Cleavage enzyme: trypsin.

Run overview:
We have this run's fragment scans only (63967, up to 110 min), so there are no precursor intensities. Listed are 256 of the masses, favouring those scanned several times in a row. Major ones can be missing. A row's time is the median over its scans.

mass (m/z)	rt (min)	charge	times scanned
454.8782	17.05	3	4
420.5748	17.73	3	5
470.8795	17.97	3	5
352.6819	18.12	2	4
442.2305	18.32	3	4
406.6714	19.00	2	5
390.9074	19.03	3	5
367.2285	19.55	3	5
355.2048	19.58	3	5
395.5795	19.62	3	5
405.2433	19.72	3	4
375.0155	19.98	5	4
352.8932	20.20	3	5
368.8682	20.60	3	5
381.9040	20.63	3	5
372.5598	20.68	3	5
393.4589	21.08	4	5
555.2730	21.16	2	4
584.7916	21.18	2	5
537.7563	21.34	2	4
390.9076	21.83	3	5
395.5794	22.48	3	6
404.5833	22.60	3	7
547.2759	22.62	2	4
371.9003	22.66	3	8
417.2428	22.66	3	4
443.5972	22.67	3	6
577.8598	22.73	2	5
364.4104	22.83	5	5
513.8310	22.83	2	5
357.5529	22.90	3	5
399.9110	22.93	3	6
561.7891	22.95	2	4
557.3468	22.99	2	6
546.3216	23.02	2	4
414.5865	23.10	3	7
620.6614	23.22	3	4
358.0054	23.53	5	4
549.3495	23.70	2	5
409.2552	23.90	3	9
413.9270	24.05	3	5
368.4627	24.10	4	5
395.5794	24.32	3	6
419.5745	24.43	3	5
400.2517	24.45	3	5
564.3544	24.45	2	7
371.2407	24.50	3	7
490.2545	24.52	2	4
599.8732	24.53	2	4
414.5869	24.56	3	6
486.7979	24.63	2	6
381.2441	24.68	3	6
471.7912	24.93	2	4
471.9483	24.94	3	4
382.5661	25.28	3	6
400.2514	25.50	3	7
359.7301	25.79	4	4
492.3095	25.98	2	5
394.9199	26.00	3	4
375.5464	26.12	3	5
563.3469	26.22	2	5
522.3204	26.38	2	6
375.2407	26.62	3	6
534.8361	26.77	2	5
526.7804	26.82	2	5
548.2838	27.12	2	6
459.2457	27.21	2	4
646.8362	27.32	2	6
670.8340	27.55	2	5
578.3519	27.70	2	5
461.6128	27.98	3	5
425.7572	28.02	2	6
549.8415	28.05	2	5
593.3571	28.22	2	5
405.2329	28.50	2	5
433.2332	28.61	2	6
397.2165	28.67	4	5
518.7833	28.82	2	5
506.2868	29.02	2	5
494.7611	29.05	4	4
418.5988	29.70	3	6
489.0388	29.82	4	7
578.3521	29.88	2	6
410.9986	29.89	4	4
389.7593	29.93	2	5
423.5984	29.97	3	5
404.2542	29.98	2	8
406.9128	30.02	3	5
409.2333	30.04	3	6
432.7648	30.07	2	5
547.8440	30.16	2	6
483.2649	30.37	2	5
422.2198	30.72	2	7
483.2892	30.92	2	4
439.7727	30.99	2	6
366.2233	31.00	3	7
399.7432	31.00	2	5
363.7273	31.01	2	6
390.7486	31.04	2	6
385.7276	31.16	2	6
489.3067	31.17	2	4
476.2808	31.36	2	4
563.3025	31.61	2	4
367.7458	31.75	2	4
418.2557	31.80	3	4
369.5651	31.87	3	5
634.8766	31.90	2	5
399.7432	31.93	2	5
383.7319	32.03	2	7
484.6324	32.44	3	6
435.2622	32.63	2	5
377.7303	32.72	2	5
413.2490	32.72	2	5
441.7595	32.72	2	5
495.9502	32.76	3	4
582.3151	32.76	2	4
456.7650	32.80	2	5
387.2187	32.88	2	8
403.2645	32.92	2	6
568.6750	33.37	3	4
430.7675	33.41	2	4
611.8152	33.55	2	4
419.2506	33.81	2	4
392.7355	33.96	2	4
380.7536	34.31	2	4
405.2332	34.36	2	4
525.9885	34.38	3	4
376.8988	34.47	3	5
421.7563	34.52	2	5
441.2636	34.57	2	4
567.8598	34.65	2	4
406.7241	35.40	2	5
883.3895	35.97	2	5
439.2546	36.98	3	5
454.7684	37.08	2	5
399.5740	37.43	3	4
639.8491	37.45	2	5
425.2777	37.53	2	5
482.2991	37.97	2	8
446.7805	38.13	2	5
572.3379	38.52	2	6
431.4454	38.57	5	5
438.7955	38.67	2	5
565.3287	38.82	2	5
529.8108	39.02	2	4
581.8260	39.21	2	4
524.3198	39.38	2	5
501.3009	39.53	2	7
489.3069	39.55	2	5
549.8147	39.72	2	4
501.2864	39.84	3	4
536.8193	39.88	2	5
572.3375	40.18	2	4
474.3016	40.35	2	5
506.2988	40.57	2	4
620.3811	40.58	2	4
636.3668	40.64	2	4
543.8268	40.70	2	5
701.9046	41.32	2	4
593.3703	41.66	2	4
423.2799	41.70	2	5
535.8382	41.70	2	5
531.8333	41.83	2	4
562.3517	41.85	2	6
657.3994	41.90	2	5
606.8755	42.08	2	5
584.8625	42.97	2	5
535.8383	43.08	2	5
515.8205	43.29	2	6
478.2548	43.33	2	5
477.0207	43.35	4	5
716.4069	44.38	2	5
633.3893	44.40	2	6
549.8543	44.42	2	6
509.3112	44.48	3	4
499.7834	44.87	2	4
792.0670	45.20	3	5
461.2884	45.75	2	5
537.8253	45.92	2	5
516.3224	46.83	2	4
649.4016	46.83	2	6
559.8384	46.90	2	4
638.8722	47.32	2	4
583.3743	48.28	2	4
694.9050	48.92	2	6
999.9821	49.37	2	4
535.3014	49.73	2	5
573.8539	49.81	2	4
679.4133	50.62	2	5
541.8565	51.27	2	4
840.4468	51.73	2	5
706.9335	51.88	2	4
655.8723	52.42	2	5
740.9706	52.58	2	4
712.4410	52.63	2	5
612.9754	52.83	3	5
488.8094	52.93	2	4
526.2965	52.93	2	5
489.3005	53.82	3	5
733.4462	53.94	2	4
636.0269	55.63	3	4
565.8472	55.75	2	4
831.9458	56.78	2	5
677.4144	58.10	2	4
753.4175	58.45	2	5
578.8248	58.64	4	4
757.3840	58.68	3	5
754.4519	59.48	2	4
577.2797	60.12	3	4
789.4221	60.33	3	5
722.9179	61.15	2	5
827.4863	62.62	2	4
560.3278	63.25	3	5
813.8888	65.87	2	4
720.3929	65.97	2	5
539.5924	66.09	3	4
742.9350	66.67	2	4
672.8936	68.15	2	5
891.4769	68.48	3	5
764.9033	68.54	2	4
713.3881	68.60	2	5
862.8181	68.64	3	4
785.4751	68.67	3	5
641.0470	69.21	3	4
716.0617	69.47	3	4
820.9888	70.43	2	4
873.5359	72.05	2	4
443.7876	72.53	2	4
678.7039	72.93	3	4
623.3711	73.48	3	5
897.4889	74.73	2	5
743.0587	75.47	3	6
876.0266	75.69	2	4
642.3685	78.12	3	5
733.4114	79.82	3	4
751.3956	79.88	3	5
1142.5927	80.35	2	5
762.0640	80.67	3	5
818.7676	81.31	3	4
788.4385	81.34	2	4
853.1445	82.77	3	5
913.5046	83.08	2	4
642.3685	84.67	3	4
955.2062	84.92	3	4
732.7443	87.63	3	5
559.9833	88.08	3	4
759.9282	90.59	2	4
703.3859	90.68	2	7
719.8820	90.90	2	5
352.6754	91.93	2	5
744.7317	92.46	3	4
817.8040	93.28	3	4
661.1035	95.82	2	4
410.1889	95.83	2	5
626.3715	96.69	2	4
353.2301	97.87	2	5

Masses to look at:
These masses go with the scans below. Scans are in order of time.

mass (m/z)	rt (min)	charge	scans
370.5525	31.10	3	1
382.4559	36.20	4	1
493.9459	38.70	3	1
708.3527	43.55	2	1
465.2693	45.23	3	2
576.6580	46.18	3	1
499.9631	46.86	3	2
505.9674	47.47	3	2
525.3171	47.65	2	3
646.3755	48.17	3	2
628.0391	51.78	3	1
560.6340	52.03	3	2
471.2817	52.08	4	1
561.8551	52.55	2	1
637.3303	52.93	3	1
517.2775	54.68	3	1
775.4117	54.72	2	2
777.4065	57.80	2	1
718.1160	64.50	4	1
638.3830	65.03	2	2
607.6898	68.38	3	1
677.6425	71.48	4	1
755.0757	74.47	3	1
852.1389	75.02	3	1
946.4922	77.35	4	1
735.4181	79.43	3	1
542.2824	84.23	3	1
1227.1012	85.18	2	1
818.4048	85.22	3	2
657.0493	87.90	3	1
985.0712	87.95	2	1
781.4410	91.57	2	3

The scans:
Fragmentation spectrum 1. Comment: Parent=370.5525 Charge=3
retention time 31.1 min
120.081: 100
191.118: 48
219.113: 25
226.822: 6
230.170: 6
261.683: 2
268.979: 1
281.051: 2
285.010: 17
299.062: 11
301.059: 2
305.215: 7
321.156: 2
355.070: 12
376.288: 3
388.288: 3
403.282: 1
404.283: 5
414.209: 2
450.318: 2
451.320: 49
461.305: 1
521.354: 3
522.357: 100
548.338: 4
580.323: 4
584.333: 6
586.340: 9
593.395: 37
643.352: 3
Possible peptides: unidentified

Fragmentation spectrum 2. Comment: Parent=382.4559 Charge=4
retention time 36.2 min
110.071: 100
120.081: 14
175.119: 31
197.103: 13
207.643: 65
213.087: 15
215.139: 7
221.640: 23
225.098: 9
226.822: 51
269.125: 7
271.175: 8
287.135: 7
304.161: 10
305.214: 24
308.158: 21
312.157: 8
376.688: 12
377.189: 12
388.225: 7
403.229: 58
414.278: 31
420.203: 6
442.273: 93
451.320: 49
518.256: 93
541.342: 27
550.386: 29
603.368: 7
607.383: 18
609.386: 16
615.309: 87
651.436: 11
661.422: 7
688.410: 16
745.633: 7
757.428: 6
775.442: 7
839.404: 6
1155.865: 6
Possible peptides:
1. [TMTpro]-HVFSHPDVER: near certain, 99%
Identified fragments: 110.07: Imm-H | 120.08: Imm-F | 175.12: y1 | 197.10: int. SH-CO | 213.09: int. PD | 221.64: b1 2+ | 225.10: int. SH | 271.18: b2 2+ | 287.14: y2-NH3 | 304.16: y2 | 305.21: tag ion | 308.16: y5 2+ | 312.16: int. PDV | 376.69: y6 2+ | 388.23: b4 2+ | 403.23: y3 | 414.28: a1 | 420.20: y7 2+ | 442.27: b1 | 518.26: y4 | 541.34: b2 | 615.31: y5 | 688.41: b3 | 757.43: b4-H2O | 775.44: b4 | 839.40: y7

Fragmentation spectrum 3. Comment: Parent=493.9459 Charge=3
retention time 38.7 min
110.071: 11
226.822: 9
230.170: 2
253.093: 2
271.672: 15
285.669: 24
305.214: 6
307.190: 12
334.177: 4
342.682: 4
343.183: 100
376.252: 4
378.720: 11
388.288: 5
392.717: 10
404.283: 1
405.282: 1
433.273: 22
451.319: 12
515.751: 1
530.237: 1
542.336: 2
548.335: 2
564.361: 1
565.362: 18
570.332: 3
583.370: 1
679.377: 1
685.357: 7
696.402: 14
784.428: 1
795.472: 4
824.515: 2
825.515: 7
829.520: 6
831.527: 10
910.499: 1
Possible peptides:
1. [TMTpro]-AGHDVMNK[TMTpro]: near certain, 99%
Identified fragments: 110.07: Imm-H | 253.09: int. HD | 285.67: b3 2+ | 305.21: tag ion | 334.18: b4-H2O 2+ | 343.18: b4 2+ | 376.25: b1 | 392.72: b5 2+ | 405.28: a2 | 433.27: b2 | 451.32: y1 | 542.34: a3 | 548.34: y2-NH3 | 565.36: y2 | 570.33: b3 | 679.38: y3-NH3 | 685.36: b4 | 696.40: y3 | 784.43: b5 | 795.47: y4 | 910.50: y5

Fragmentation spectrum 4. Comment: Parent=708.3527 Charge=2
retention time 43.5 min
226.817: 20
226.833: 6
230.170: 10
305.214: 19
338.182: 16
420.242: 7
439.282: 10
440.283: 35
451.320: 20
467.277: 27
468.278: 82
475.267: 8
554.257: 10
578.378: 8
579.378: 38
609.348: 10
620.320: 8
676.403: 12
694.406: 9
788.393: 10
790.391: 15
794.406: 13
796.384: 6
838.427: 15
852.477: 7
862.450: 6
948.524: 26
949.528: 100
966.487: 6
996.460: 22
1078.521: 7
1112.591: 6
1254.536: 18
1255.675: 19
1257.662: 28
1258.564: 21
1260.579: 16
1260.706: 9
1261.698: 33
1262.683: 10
Possible peptides:
1. [TMTpro]-DAEIESEYR: very likely, 90%
Identified fragments: 305.21: tag ion | 338.18: y2 | 420.24: b1 | 554.26: y4 | 620.32: b3 | 796.38: y6 | 862.45: b5 | 996.46: y8 | 1078.52: b7
Probable second peptide in the scan: [TMTpro]-YPGTDGAK[TMTpro] (2+, m/z 708.90): 451.32: y1 | 579.38: y3 | 694.41: y4 | 838.43: b5 | 852.48: y6 | 949.53: y7 | 966.49: b7

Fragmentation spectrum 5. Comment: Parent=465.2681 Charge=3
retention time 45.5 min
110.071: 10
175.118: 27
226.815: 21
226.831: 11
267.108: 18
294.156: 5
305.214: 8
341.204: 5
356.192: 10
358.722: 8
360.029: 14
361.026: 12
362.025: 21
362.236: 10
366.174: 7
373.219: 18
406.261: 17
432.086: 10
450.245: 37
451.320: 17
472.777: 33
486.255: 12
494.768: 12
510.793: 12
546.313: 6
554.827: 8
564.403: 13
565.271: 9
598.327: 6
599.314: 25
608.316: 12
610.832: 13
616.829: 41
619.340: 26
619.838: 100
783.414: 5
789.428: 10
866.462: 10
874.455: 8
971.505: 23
Possible peptides:
1. [TMTpro]-TPGRLDFQR: very likely, 90%
Identified fragments: 175.12: y1 | 305.21: tag ion | 358.72: b4 2+ | 406.26: b1 | 450.25: y3 | 472.78: b6 2+ | 486.26: y8-NH3 2+ | 494.77: y8 2+ | 546.31: b7 2+ | 565.27: y4 | 874.46: y7-NH3 | 971.51: y8-NH3

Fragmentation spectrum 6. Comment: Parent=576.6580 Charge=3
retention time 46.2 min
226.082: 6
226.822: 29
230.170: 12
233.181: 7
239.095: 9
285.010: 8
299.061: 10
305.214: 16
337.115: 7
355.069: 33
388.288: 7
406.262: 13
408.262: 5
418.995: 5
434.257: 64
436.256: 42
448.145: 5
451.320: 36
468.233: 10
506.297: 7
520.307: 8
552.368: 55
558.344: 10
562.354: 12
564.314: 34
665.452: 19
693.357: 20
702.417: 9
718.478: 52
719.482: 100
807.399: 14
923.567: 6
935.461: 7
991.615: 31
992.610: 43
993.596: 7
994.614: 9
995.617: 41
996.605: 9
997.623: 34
Possible peptides:
1. [TMTpro]-MQENQQITK[TMTpro]: near certain, 99%
Identified fragments: 305.21: tag ion | 408.26: a1 | 436.26: b1 | 451.32: y1 | 552.37: y2 | 564.31: b2 | 665.45: y3 | 693.36: b3 | 807.40: b4 | 935.46: b5

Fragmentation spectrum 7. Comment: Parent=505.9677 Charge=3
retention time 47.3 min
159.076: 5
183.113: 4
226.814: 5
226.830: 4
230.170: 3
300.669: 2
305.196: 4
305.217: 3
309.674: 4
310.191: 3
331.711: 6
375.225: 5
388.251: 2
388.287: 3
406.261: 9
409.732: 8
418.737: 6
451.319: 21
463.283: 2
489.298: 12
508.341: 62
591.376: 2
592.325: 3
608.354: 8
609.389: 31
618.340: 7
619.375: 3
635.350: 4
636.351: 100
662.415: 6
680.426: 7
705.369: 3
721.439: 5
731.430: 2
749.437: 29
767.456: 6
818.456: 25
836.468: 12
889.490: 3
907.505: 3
Possible peptides:
1. [TMTpro]-TTELSATGK[TMTpro]: near certain, 99%
Identified fragments: 159.08: int. SA | 305.20: y3 2+ | 305.22: tag ion | 331.71: y4-H2O 2+ | 375.23: y5-H2O 2+ | 406.26: b1 | 451.32: y1 | 489.30: b2-H2O | 508.34: y2 | 591.38: y3-H2O | 608.35: a3 | 609.39: y3 | 618.34: b3-H2O | 636.35: b3 | 662.42: y4-H2O | 680.43: y4 | 721.44: a4 | 731.43: b4-H2O | 749.44: b4 | 767.46: y5 | 818.46: b5-H2O | 836.47: b5 | 889.49: b6-H2O | 907.51: b6

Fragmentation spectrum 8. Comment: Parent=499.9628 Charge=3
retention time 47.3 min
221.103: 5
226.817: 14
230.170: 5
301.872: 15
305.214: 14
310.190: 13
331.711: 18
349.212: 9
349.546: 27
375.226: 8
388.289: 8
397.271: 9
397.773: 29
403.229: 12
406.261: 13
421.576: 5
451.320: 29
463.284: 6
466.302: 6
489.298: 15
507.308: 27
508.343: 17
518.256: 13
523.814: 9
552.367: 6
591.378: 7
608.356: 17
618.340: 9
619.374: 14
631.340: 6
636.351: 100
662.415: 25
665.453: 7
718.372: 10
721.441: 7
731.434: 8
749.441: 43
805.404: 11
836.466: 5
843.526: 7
Compared with scan 7, this peptide measures about 18.01 Da lighter. Recurring here: scan 7's b1, b3, b4, b5, y1 and y2. Shifted by that mass: scan 7's y3 to 591.38, y4 to 662.42.
Possible peptides:
1. [TMTpro]-TTELSAT[Dehydrated]GK[TMTpro]: very likely, 90%
Identified fragments: 305.21: tag ion | 331.71: y4 2+ | 375.23: y5 2+ | 406.26: b1 | 451.32: y1 | 489.30: b2-H2O | 507.31: b2 | 508.34: y2 | 591.38: y3 | 608.36: a3 | 618.34: b3-H2O | 636.35: b3 | 662.42: y4 | 721.44: a4 | 749.44: b4 | 836.47: b5

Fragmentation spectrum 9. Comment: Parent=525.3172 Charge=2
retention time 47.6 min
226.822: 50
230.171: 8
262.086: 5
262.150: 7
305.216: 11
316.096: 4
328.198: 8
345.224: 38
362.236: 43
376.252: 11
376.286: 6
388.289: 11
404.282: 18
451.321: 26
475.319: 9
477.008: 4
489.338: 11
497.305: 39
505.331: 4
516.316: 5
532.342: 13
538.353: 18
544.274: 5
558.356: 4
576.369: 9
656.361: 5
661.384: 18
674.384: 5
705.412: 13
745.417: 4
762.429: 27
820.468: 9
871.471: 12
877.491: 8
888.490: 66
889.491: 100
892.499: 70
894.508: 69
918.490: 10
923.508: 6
Possible peptides:
1. [TMTpro]-ALSEGLR: toss-up, 55%
Identified fragments: 305.22: tag ion | 328.20: y3-NH3 | 345.22: y3 | 376.25: b1 | 489.34: b2 | 516.32: precursor-H2O 2+ | 544.27: y5-NH3 | 558.36: b3-H2O | 576.37: b3 | 674.38: y6 | 705.41: b4 | 762.43: b5

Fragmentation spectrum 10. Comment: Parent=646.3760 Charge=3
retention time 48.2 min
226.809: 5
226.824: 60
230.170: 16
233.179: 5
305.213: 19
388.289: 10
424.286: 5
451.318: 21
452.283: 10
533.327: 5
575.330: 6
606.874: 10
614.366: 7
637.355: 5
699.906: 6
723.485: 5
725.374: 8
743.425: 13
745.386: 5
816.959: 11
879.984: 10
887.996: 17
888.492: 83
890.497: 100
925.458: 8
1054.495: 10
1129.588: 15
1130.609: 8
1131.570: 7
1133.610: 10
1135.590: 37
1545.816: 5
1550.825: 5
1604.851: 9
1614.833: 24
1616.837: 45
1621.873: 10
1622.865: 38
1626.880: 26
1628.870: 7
Possible peptides:
1. [TMTpro]-FSGEEAEK[TMTpro]K[TMTpro]: very likely, 90%
Identified fragments: 305.21: tag ion | 424.29: a1 | 451.32: y1 | 452.28: b1 | 606.87: y5 2+ | 699.91: y7 2+ | 725.37: b4 | 743.43: y8 2+ | 925.46: b6 | 1054.50: b7

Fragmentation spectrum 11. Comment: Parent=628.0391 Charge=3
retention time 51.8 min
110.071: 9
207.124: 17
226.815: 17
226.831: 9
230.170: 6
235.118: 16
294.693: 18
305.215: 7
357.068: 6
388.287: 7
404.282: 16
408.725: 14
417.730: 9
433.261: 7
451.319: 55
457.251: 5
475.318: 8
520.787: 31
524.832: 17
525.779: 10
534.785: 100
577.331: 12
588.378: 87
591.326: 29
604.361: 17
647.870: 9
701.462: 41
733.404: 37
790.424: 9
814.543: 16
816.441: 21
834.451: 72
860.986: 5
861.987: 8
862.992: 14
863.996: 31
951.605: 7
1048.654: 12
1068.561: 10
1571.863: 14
Possible peptides:
1. [TMTpro]-VAEETPHLIHK[TMTpro]: near certain, 99%
Identified fragments: 110.07: Imm-H | 207.12: int. PH-CO | 235.12: int. PH | 294.69: y2 2+ | 305.22: tag ion | 404.28: b1 | 451.32: y1 | 475.32: b2 | 524.83: y6 2+ | 525.78: b7-H2O 2+ | 534.79: b7 2+ | 588.38: y2 | 591.33: b8 2+ | 604.36: b3 | 647.87: b9 2+ | 701.46: y3 | 733.40: b4 | 814.54: y4 | 816.44: b5-H2O | 834.45: b5 | 951.61: y5 | 1048.65: y6 | 1068.56: b7

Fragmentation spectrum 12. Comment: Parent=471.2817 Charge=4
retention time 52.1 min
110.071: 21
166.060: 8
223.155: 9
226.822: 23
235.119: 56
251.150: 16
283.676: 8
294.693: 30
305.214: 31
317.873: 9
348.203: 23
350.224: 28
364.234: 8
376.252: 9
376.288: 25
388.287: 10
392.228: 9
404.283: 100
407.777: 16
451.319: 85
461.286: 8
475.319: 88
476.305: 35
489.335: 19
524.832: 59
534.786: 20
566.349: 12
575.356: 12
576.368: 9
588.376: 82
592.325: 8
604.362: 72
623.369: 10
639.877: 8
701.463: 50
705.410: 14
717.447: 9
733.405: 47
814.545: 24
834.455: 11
Same neutral mass as scan 11, at another charge and at about the same time. Shared peaks include that scan's b5, b7 2+, y1, y2, y2 2+, y3, y4 and y6 2+.
Possible peptides:
1. [TMTpro]-VAEETPHLIHK[TMTpro]: near certain, 99%
Identified fragments: 110.07: Imm-H | 223.16: int. HL-CO | 235.12: int. PH | 251.15: int. HL | 294.69: y2 2+ | 305.21: tag ion | 317.87: y5 3+ | 348.20: int. PHL | 350.22: y6 3+ | 364.23: int. HLI | 376.29: a1 | 404.28: b1 | 407.78: y4 2+ | 451.32: y1 | 461.29: int. PHLI | 475.32: b2 | 476.31: y5 2+ | 524.83: y6 2+ | 534.79: b7 2+ | 566.35: y7-H2O 2+ | 575.36: y7 2+ | 576.37: a3 | 588.38: y2 | 604.36: b3 | 639.88: y8 2+ | 701.46: y3 | 705.41: a4 | 733.41: b4 | 814.55: y4 | 834.46: b5

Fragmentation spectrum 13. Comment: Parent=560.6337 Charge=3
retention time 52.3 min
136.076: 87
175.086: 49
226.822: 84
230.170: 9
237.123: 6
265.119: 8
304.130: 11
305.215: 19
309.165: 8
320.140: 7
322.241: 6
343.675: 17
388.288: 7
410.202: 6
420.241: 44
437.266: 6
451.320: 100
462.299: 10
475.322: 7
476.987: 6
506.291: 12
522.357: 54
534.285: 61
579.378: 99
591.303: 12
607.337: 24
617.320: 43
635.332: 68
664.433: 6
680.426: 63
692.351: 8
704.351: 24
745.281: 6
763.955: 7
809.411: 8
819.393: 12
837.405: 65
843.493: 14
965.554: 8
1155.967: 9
Possible peptides: not identified

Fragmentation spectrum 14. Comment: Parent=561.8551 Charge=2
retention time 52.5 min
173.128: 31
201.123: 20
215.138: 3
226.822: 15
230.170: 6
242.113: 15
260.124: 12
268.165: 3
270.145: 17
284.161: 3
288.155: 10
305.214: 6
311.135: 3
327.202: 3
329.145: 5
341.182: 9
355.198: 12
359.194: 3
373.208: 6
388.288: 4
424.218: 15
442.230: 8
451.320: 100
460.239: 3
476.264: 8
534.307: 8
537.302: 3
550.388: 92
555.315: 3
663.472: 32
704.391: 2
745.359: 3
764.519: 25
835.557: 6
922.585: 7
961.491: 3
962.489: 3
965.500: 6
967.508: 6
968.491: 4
Possible peptides:
1. SISATLVK[TMTpro]: near certain, 99%
Identified fragments: 173.13: a2 | 201.12: b2 | 215.14: int. TL | 242.11: int. SAT-H2O | 260.12: int. SAT | 270.15: b3-H2O | 288.16: b3 | 305.21: tag ion | 341.18: b4-H2O | 359.19: b4 | 373.21: int. ISAT | 442.23: b5-H2O | 451.32: y1 | 460.24: b5 | 550.39: y2 | 555.32: b6-H2O | 663.47: y3 | 764.52: y4 | 835.56: y5 | 922.59: y6

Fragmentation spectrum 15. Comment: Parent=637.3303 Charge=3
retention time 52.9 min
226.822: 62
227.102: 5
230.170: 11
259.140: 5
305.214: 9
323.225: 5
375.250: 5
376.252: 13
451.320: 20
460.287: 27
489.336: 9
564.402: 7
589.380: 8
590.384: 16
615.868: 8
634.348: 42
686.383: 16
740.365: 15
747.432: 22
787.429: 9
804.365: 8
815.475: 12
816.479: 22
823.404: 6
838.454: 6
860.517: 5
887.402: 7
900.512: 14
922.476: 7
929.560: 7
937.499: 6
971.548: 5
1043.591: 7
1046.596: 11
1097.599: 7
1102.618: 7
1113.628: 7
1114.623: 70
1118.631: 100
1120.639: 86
Possible peptides:
1. [TMTpro]-GSANILVM[Oxidation]PNM[Oxidation]EAAR: very likely, 90%
Identified fragments: 305.21: tag ion | 634.35: b4 | 740.37: y7-CH4SO | 747.43: b5 | 804.37: y7 | 860.52: b6 | 887.40: y8-CH4SO

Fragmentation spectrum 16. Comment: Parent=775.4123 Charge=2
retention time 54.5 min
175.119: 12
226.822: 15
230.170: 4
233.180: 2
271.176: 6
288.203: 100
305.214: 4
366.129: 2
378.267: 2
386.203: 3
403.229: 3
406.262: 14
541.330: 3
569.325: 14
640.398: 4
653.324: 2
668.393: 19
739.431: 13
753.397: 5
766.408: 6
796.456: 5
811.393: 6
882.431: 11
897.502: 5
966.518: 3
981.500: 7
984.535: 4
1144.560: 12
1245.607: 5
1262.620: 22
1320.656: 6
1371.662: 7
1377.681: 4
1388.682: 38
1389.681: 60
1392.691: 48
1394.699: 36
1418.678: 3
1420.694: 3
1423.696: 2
Possible peptides:
1. [TMTpro]-TYVAGTSYDLR: near certain, 99%
Identified fragments: 175.12: y1 | 271.18: y2-NH3 | 288.20: y2 | 305.21: tag ion | 366.13: int. SYD | 378.27: a1 | 386.20: y3-NH3 | 403.23: y3 | 406.26: b1 | 541.33: a2 | 569.33: b2 | 640.40: a3 | 653.32: y5 | 668.39: b3 | 739.43: b4 | 766.41: precursor-H2O 2+ | 796.46: b5 | 811.39: y7 | 882.43: y8 | 897.50: b6 | 966.52: b7-H2O | 981.50: y9 | 984.54: b7 | 1144.56: y10 | 1262.62: b9

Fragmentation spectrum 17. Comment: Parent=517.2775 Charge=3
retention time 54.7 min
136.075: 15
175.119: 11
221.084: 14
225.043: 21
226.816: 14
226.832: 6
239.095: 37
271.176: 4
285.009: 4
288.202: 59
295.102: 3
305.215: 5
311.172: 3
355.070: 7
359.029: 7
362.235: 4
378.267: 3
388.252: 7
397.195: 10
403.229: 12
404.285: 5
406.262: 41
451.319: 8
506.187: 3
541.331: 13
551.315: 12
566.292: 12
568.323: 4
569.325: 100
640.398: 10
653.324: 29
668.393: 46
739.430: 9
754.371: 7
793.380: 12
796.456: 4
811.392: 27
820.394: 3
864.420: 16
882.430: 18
Same neutral mass as scan 16, at another charge and at about the same time. Shared peaks include scan 16's b4, b5, y1, y2, y3, y5, y7 and y8.
Possible peptides:
1. [TMTpro]-TYVAGTSYDLR: near certain, 99%
Identified fragments: 136.08: Imm-Y | 175.12: y1 | 271.18: y2-NH3 | 288.20: y2 | 305.22: tag ion | 378.27: a1 | 397.20: y7-H2O 2+ | 403.23: y3 | 406.26: b1 | 541.33: a2 | 551.32: b2-H2O | 566.29: y4 | 569.33: b2 | 640.40: a3 | 653.32: y5 | 668.39: b3 | 739.43: b4 | 754.37: y6 | 793.38: y7-H2O | 796.46: b5 | 811.39: y7 | 864.42: y8-H2O | 882.43: y8

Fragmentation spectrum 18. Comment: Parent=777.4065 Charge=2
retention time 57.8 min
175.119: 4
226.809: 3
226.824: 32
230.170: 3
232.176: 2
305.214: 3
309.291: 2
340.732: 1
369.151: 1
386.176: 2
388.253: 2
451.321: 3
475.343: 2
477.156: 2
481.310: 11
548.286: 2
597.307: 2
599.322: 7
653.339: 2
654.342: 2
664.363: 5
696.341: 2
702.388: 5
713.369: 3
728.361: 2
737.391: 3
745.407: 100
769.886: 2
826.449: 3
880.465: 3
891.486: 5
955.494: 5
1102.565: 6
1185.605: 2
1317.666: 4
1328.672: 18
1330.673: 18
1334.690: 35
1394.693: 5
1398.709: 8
Possible peptides:
1. [TMTpro]-M[Oxidation]FEINPVNNR: very likely, 90%
Identified fragments: 175.12: y1 | 305.21: tag ion | 386.18: y3-NH3 | 599.32: b2 | 664.36: b3-CH4SO | 696.34: y6-NH3 | 713.37: y6 | 728.36: b3 | 745.41: precursor-CH4SO 2+ | 826.45: y7 | 891.49: b5-CH4SO | 955.49: b5 | 1102.57: y9

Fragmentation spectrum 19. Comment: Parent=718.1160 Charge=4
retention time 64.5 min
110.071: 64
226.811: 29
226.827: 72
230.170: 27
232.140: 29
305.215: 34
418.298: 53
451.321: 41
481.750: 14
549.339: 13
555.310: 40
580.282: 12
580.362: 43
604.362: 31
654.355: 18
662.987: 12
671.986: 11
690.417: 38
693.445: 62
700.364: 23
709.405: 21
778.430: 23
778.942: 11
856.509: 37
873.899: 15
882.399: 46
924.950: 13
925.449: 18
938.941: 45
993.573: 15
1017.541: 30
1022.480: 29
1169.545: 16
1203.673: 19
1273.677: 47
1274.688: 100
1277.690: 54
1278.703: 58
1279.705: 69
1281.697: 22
Possible peptides:
1. [TMTpro]-IMNDEN[Deamidated]FQHGGTNIHYLEK[TMTpro]: likely, 65%
2. [TMTpro]-IMN[Deamidated]DENFQHGGTNIHYLEK[TMTpro]: long shot, 35%
Identified fragments for the first candidate: 110.07: Imm-H | 305.22: tag ion | 418.30: b1 | 451.32: y1 | 549.34: b2 | 580.36: y2 | 671.99: b15 3+ | 693.45: y3 | 856.51: y4 | 873.90: b13-NH3 2+ | 882.40: b13 2+ | 938.94: b14 2+ | 993.57: y5 | 1022.48: b6 | 1169.55: b7 | 1203.67: y7-NH3

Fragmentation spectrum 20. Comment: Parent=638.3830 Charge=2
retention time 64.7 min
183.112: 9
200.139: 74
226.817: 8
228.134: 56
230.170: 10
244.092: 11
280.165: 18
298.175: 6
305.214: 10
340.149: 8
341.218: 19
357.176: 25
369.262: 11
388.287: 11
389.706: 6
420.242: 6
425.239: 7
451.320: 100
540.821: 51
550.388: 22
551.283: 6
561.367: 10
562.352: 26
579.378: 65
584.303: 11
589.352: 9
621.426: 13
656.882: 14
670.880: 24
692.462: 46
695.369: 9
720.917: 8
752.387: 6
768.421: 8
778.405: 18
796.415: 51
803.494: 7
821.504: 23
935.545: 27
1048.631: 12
Possible peptides:
1. NILNELQK[TMTpro]: near certain, 99%
Identified fragments: 200.14: a2 | 228.13: b2 | 244.09: int. NE | 305.21: tag ion | 341.22: b3 | 357.18: int. LNE | 451.32: y1 | 561.37: y2-H2O | 562.35: y2-NH3 | 579.38: y2 | 584.30: b5 | 692.46: y3 | 803.49: y4-H2O | 821.50: y4 | 935.55: y5 | 1048.63: y6

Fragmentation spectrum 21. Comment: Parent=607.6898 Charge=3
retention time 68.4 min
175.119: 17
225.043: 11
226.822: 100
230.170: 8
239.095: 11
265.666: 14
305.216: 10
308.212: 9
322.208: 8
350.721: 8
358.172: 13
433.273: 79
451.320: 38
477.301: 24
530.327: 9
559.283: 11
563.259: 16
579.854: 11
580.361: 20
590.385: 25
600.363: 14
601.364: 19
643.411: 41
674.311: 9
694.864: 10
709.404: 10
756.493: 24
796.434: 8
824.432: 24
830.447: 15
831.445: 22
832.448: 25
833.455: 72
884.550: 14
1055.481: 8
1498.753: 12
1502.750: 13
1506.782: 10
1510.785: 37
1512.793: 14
Possible peptides:
1. [TMTpro]-QPLLQIDEEK[TMTpro]: near certain, 99%
Identified fragments: 305.22: tag ion | 433.27: b1 | 451.32: y1 | 530.33: b2 | 580.36: y2 | 643.41: b3 | 709.40: y3 | 756.49: b4 | 824.43: y4 | 884.55: b5

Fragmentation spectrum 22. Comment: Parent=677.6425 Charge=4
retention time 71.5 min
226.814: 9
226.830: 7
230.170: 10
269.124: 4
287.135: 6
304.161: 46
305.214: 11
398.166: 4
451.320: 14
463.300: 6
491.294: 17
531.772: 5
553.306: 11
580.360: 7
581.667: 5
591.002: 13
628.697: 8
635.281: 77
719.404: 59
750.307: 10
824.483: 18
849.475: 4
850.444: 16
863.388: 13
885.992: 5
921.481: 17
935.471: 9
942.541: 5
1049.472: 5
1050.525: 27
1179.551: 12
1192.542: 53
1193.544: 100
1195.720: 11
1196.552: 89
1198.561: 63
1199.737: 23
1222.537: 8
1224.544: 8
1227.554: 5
Possible peptides:
1. [TMTpro]-REEVEDYK[TMTpro]IIPFEK[TMTpro]: near certain, 99%
Identified fragments: 305.21: tag ion | 451.32: y1 | 531.77: b6 2+ | 553.31: b8 3+ | 580.36: y2 | 591.00: b9 3+ | 628.70: b10 3+ | 719.40: b3 | 824.48: y4 | 885.99: b9 2+ | 942.54: b10 2+
Probable second peptide in the scan: [TMTpro]-WLDMAEER (2+, m/z 677.34): 304.16: y2 | 635.28: y5 | 750.31: y6 | 850.44: b4 | 863.39: y7 | 921.48: b5 | 1050.53: b6

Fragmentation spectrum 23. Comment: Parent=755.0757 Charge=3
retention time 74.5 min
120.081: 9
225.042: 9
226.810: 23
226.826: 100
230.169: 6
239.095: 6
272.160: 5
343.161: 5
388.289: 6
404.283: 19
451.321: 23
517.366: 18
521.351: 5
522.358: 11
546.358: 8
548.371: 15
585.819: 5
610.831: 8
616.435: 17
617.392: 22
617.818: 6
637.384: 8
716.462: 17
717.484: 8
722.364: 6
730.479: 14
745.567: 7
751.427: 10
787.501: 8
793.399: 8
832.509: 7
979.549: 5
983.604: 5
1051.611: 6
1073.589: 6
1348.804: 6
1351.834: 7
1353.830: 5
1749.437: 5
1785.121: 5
Possible peptides:
1. [TMTpro]-VIVTDM[Oxidation]DGTFLNDAK[TMTpro]: near certain, 99%
Identified fragments: 120.08: Imm-F | 343.16: int. LND | 404.28: b1 | 451.32: y1 | 517.37: b2 | 522.36: y2 | 616.44: b3 | 637.38: y3 | 717.48: b4 | 751.43: y4 | 832.51: b5 | 979.55: b6

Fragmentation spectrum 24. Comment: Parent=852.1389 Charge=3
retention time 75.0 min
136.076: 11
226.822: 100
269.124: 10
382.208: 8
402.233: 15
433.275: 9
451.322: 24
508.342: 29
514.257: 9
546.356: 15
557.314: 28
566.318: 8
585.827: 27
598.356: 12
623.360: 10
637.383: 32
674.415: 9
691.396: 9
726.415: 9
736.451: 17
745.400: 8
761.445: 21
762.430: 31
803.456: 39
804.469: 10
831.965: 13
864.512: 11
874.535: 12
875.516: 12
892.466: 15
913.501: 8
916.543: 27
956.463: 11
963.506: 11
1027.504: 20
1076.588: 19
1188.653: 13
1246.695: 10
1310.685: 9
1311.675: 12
Possible peptides:
1. [TMTpro]-QIQEINTGILIAN[Deamidated]GADM[Oxidation]K[TMTpro]: very likely, 90%
Identified fragments: 433.28: b1 | 451.32: y1 | 514.26: y7 2+ | 546.36: b2 | 598.36: y2 | 674.42: b3 | 803.46: b4 | 892.47: y6-CH4SO | 916.54: b5 | 956.46: y6 | 963.51: y7-CH4SO | 1027.50: y7 | 1076.59: y8-CH4SO | 1188.65: b8

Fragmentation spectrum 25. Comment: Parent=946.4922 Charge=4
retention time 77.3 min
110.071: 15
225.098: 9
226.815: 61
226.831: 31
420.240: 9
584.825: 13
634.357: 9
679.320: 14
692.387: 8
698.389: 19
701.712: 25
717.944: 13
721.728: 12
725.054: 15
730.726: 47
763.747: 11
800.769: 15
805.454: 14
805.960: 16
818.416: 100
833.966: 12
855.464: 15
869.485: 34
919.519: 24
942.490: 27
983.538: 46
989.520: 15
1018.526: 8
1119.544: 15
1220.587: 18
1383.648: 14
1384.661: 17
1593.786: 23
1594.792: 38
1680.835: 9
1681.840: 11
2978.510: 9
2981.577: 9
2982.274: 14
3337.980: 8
Possible peptides:
1. [TMTpro]-DSGDGK[TMTpro]VQTLGAVEHSPLYTSVDPLQSMSR: near certain, 99%
Identified fragments: 110.07: Imm-H | 225.10: int. HS | 420.24: b1 | 584.83: b6 2+ | 634.36: b7 2+ | 679.32: b4 | 698.39: b8 2+ | 701.71: b15 3+ | 730.73: b16 3+ | 800.77: b18 3+ | 805.45: b10 2+ | 805.96: b10 2+ 13C | 818.42: y7 | 833.97: b11 2+ | 869.49: b12 2+ | 983.54: b14 2+ | 1119.54: y10 | 1220.59: y11 | 1383.65: y12 | 1384.66: y12 13C | 1593.79: y14 | 1594.79: y14 13C | 1680.84: y15 | 1681.84: y15 13C

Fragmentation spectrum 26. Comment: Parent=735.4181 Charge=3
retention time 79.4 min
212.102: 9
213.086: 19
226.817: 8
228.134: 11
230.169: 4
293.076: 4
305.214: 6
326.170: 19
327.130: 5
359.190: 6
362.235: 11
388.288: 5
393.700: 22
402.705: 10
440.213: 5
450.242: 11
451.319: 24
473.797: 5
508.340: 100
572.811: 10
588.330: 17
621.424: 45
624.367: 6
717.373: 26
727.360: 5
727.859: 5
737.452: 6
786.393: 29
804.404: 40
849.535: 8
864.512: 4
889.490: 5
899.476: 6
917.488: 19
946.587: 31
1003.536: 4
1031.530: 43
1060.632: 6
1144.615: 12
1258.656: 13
Possible peptides:
1. [TMTpro]-GPEESLNINPDLLGK[TMTpro]: near certain, 99%
Identified fragments: 212.10: int. NP | 213.09: int. PD | 228.13: int. LN | 305.21: tag ion | 326.17: int. PDL | 327.13: int. NPD | 362.24: b1 | 440.21: int. INPD | 451.32: y1 | 473.80: y6 2+ | 508.34: y2 | 588.33: b3 | 621.42: y3 | 717.37: b4 | 786.39: b5-H2O | 804.40: b5 | 849.54: y5 | 889.49: a6 | 899.48: b6-H2O | 917.49: b6 | 946.59: y6 | 1003.54: a7 | 1031.53: b7 | 1060.63: y7 | 1144.62: b8 | 1258.66: b9

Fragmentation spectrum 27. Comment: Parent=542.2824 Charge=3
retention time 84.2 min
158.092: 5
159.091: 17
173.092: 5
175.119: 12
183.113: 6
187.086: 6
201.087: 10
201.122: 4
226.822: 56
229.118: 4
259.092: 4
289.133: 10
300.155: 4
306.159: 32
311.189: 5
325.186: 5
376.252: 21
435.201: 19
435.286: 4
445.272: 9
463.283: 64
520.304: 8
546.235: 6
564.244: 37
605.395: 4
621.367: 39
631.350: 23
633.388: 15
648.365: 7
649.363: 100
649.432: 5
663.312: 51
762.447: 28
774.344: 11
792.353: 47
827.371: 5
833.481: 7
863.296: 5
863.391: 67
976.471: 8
Possible peptides:
1. [TMTpro]-ASWLAEVEEMR: near certain, 99%
Identified fragments: 158.09: y1-NH3 | 159.09: Imm-W | 173.09: int. AE-CO | 175.12: y1 | 201.09: int. AE | 201.12: int. EV-CO | 229.12: int. EV | 259.09: int. EE | 289.13: y2-NH3 | 300.16: int. AEV | 306.16: y2 | 376.25: b1 | 435.20: y3 | 435.29: a2 | 445.27: b2-H2O | 463.28: b2 | 546.24: y4-H2O | 564.24: y4 | 621.37: a3 | 631.35: b3-H2O | 649.36: b3 | 663.31: y5 | 762.45: b4 | 774.34: y6-H2O | 792.35: y6 | 833.48: b5 | 863.39: y7 | 976.47: y8

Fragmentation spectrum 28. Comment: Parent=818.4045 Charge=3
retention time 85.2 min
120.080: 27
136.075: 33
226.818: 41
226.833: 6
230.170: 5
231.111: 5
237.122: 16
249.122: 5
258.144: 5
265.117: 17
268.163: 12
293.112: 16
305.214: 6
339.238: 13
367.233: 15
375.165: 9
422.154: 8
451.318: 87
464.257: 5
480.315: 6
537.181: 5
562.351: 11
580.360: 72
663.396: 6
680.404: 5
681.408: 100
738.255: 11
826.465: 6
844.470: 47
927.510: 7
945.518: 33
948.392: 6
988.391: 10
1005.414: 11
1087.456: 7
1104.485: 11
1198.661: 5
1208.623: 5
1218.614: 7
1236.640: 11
Possible peptides:
1. YEEDNSPLGVIGSFTYTEK[TMTpro]: near certain, 99%
Identified fragments: 120.08: Imm-F | 136.08: Imm-Y | 231.11: int. FT-H2O | 249.12: int. FT | 258.14: int. IGS | 265.12: a2 | 268.16: int. PLG | 293.11: b2 | 305.21: tag ion | 367.23: int. PLGV | 422.15: b3 | 451.32: y1 | 464.26: y5-H2O 2+ | 480.32: int. PLGVI | 537.18: b4 | 562.35: y2-H2O | 580.36: y2 | 663.40: y3-H2O | 681.41: y3 | 738.26: b6 | 826.47: y4-H2O | 844.47: y4 | 927.51: y5-H2O | 945.52: y5 | 948.39: b8 | 988.39: b9-NH3 | 1005.41: b9 | 1087.46: b10-NH3 | 1104.49: b10 | 1236.64: y8

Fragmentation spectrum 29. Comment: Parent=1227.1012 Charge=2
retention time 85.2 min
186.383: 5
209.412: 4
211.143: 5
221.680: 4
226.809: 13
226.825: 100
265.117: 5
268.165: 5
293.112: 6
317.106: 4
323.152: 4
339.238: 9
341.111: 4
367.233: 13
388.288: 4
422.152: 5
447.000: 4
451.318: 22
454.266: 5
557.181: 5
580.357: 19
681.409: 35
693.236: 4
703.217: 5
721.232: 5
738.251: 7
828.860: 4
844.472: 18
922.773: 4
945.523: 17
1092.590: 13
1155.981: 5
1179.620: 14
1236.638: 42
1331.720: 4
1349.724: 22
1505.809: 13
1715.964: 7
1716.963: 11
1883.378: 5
The same neutral mass as scan 28, at another charge and at about the same time. Recurring here: that scan's b3, b6, y1, y2, y3, y4, y5 and y8.
Possible peptides:
1. YEEDNSPLGVIGSFTYTEK[TMTpro]: near certain, 99%
Identified fragments: 211.14: int. PL | 265.12: a2 | 268.17: int. PLG | 293.11: b2 | 317.11: int. DNS | 367.23: int. PLGV | 422.15: b3 | 451.32: y1 | 580.36: y2 | 681.41: y3 | 721.23: b6-NH3 | 738.25: b6 | 844.47: y4 | 945.52: y5 | 1092.59: y6 | 1179.62: y7 | 1236.64: y8 | 1331.72: y9-H2O | 1349.72: y9 | 1505.81: y11 | 1715.96: y13 | 1716.96: y13 13C

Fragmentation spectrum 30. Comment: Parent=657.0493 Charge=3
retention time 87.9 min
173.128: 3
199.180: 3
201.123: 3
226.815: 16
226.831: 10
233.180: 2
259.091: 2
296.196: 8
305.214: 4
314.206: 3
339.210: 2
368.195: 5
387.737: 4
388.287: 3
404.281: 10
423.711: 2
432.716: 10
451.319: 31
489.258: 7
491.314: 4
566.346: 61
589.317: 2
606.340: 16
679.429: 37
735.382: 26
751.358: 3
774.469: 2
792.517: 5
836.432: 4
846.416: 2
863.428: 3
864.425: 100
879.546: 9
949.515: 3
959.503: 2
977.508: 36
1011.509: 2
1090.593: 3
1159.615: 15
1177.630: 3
Possible peptides:
1. [TMTpro]-VSDEELLSLIDK[TMTpro]: near certain, 99%
Identified fragments: 173.13: int. LS-CO | 201.12: int. LS | 259.09: int. EE | 296.20: int. LLS-H2O | 305.21: tag ion | 314.21: int. LLS | 404.28: b1 | 451.32: y1 | 491.31: b2 | 566.35: y2 | 606.34: b3 | 679.43: y3 | 735.38: b4 | 792.52: y4 | 836.43: a5 | 846.42: b5-H2O | 864.43: b5 | 879.55: y5 | 949.52: a6 | 959.50: b6-H2O | 977.51: b6 | 1090.59: b7 | 1159.62: b8-H2O | 1177.63: b8

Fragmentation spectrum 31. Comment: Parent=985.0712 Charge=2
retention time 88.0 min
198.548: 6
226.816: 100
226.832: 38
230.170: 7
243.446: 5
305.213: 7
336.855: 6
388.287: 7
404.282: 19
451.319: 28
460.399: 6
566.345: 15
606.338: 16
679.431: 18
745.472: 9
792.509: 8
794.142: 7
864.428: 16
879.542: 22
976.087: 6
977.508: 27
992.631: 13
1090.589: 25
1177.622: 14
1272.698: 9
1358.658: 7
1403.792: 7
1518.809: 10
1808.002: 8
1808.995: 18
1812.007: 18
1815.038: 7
Same neutral mass as scan 30, in a different charge state and at about the same time. The peaks in common include scan 30's b6, b7, b8, y1, y2, y3, y4 and y5.
Possible peptides:
1. [TMTpro]-VSDEELLSLIDK[TMTpro]: near certain, 99%
Identified fragments: 305.21: tag ion | 404.28: b1 | 451.32: y1 | 566.35: y2 | 606.34: b3 | 679.43: y3 | 792.51: y4 | 864.43: b5 | 879.54: y5 | 977.51: b6 | 992.63: y6 | 1090.59: b7 | 1177.62: b8 | 1272.70: b9-H2O | 1403.79: b10 | 1518.81: b11

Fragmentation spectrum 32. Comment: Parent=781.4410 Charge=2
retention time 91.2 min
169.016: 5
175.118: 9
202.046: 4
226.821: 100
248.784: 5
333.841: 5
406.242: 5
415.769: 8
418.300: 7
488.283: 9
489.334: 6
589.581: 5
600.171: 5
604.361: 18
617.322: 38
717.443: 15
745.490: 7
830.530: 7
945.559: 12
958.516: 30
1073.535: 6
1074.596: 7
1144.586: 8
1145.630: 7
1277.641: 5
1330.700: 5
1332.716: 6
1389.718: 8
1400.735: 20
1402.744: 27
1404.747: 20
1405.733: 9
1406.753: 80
Possible peptides:
1. [TMTpro]-LADLLDEALER: near certain, 99%
Identified fragments: 175.12: y1 | 418.30: b1 | 488.28: y4 | 489.33: b2 | 604.36: b3 | 617.32: y5 | 717.44: b4 | 830.53: b5 | 945.56: b6 | 958.52: y8 | 1073.54: y9 | 1074.60: b7 | 1144.59: y10 | 1145.63: b8

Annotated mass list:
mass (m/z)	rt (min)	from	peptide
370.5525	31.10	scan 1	unlabelled
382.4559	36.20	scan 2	[TMTpro]-HVFSHPDVER
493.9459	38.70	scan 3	[TMTpro]-AGHDVMNK[TMTpro]
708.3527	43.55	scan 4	[TMTpro]-DAEIESEYR
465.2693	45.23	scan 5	[TMTpro]-TPGRLDFQR
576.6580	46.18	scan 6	[TMTpro]-MQENQQITK[TMTpro]
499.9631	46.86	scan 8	[TMTpro]-TTELSAT[Dehydrated]GK[TMTpro]
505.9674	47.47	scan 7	[TMTpro]-TTELSATGK[TMTpro]
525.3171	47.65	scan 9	[TMTpro]-ALSEGLR (uncertain)
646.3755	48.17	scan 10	[TMTpro]-FSGEEAEK[TMTpro]K[TMTpro]
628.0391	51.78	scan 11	[TMTpro]-VAEETPHLIHK[TMTpro]
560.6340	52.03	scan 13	unlabelled
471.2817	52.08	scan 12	[TMTpro]-VAEETPHLIHK[TMTpro]
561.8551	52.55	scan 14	SISATLVK[TMTpro]
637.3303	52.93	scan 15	[TMTpro]-GSANILVM[Oxidation]PNM[Oxidation]EAAR
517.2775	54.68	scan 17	[TMTpro]-TYVAGTSYDLR
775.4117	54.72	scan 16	[TMTpro]-TYVAGTSYDLR
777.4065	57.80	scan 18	[TMTpro]-M[Oxidation]FEINPVNNR
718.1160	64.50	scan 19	[TMTpro]-IMNDEN[Deamidated]FQHGGTNIHYLEK[TMTpro] (site uncertain)
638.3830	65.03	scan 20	NILNELQK[TMTpro]
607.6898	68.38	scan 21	[TMTpro]-QPLLQIDEEK[TMTpro]
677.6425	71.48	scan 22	[TMTpro]-REEVEDYK[TMTpro]IIPFEK[TMTpro]
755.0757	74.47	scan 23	[TMTpro]-VIVTDM[Oxidation]DGTFLNDAK[TMTpro]
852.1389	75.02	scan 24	[TMTpro]-QIQEINTGILIAN[Deamidated]GADM[Oxidation]K[TMTpro]
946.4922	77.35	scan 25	[TMTpro]-DSGDGK[TMTpro]VQTLGAVEHSPLYTSVDPLQSMSR
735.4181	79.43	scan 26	[TMTpro]-GPEESLNINPDLLGK[TMTpro]
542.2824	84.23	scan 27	[TMTpro]-ASWLAEVEEMR
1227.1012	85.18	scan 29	YEEDNSPLGVIGSFTYTEK[TMTpro]
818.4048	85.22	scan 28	YEEDNSPLGVIGSFTYTEK[TMTpro]
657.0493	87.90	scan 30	[TMTpro]-VSDEELLSLIDK[TMTpro]
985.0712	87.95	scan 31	[TMTpro]-VSDEELLSLIDK[TMTpro]
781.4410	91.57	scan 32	[TMTpro]-LADLLDEALER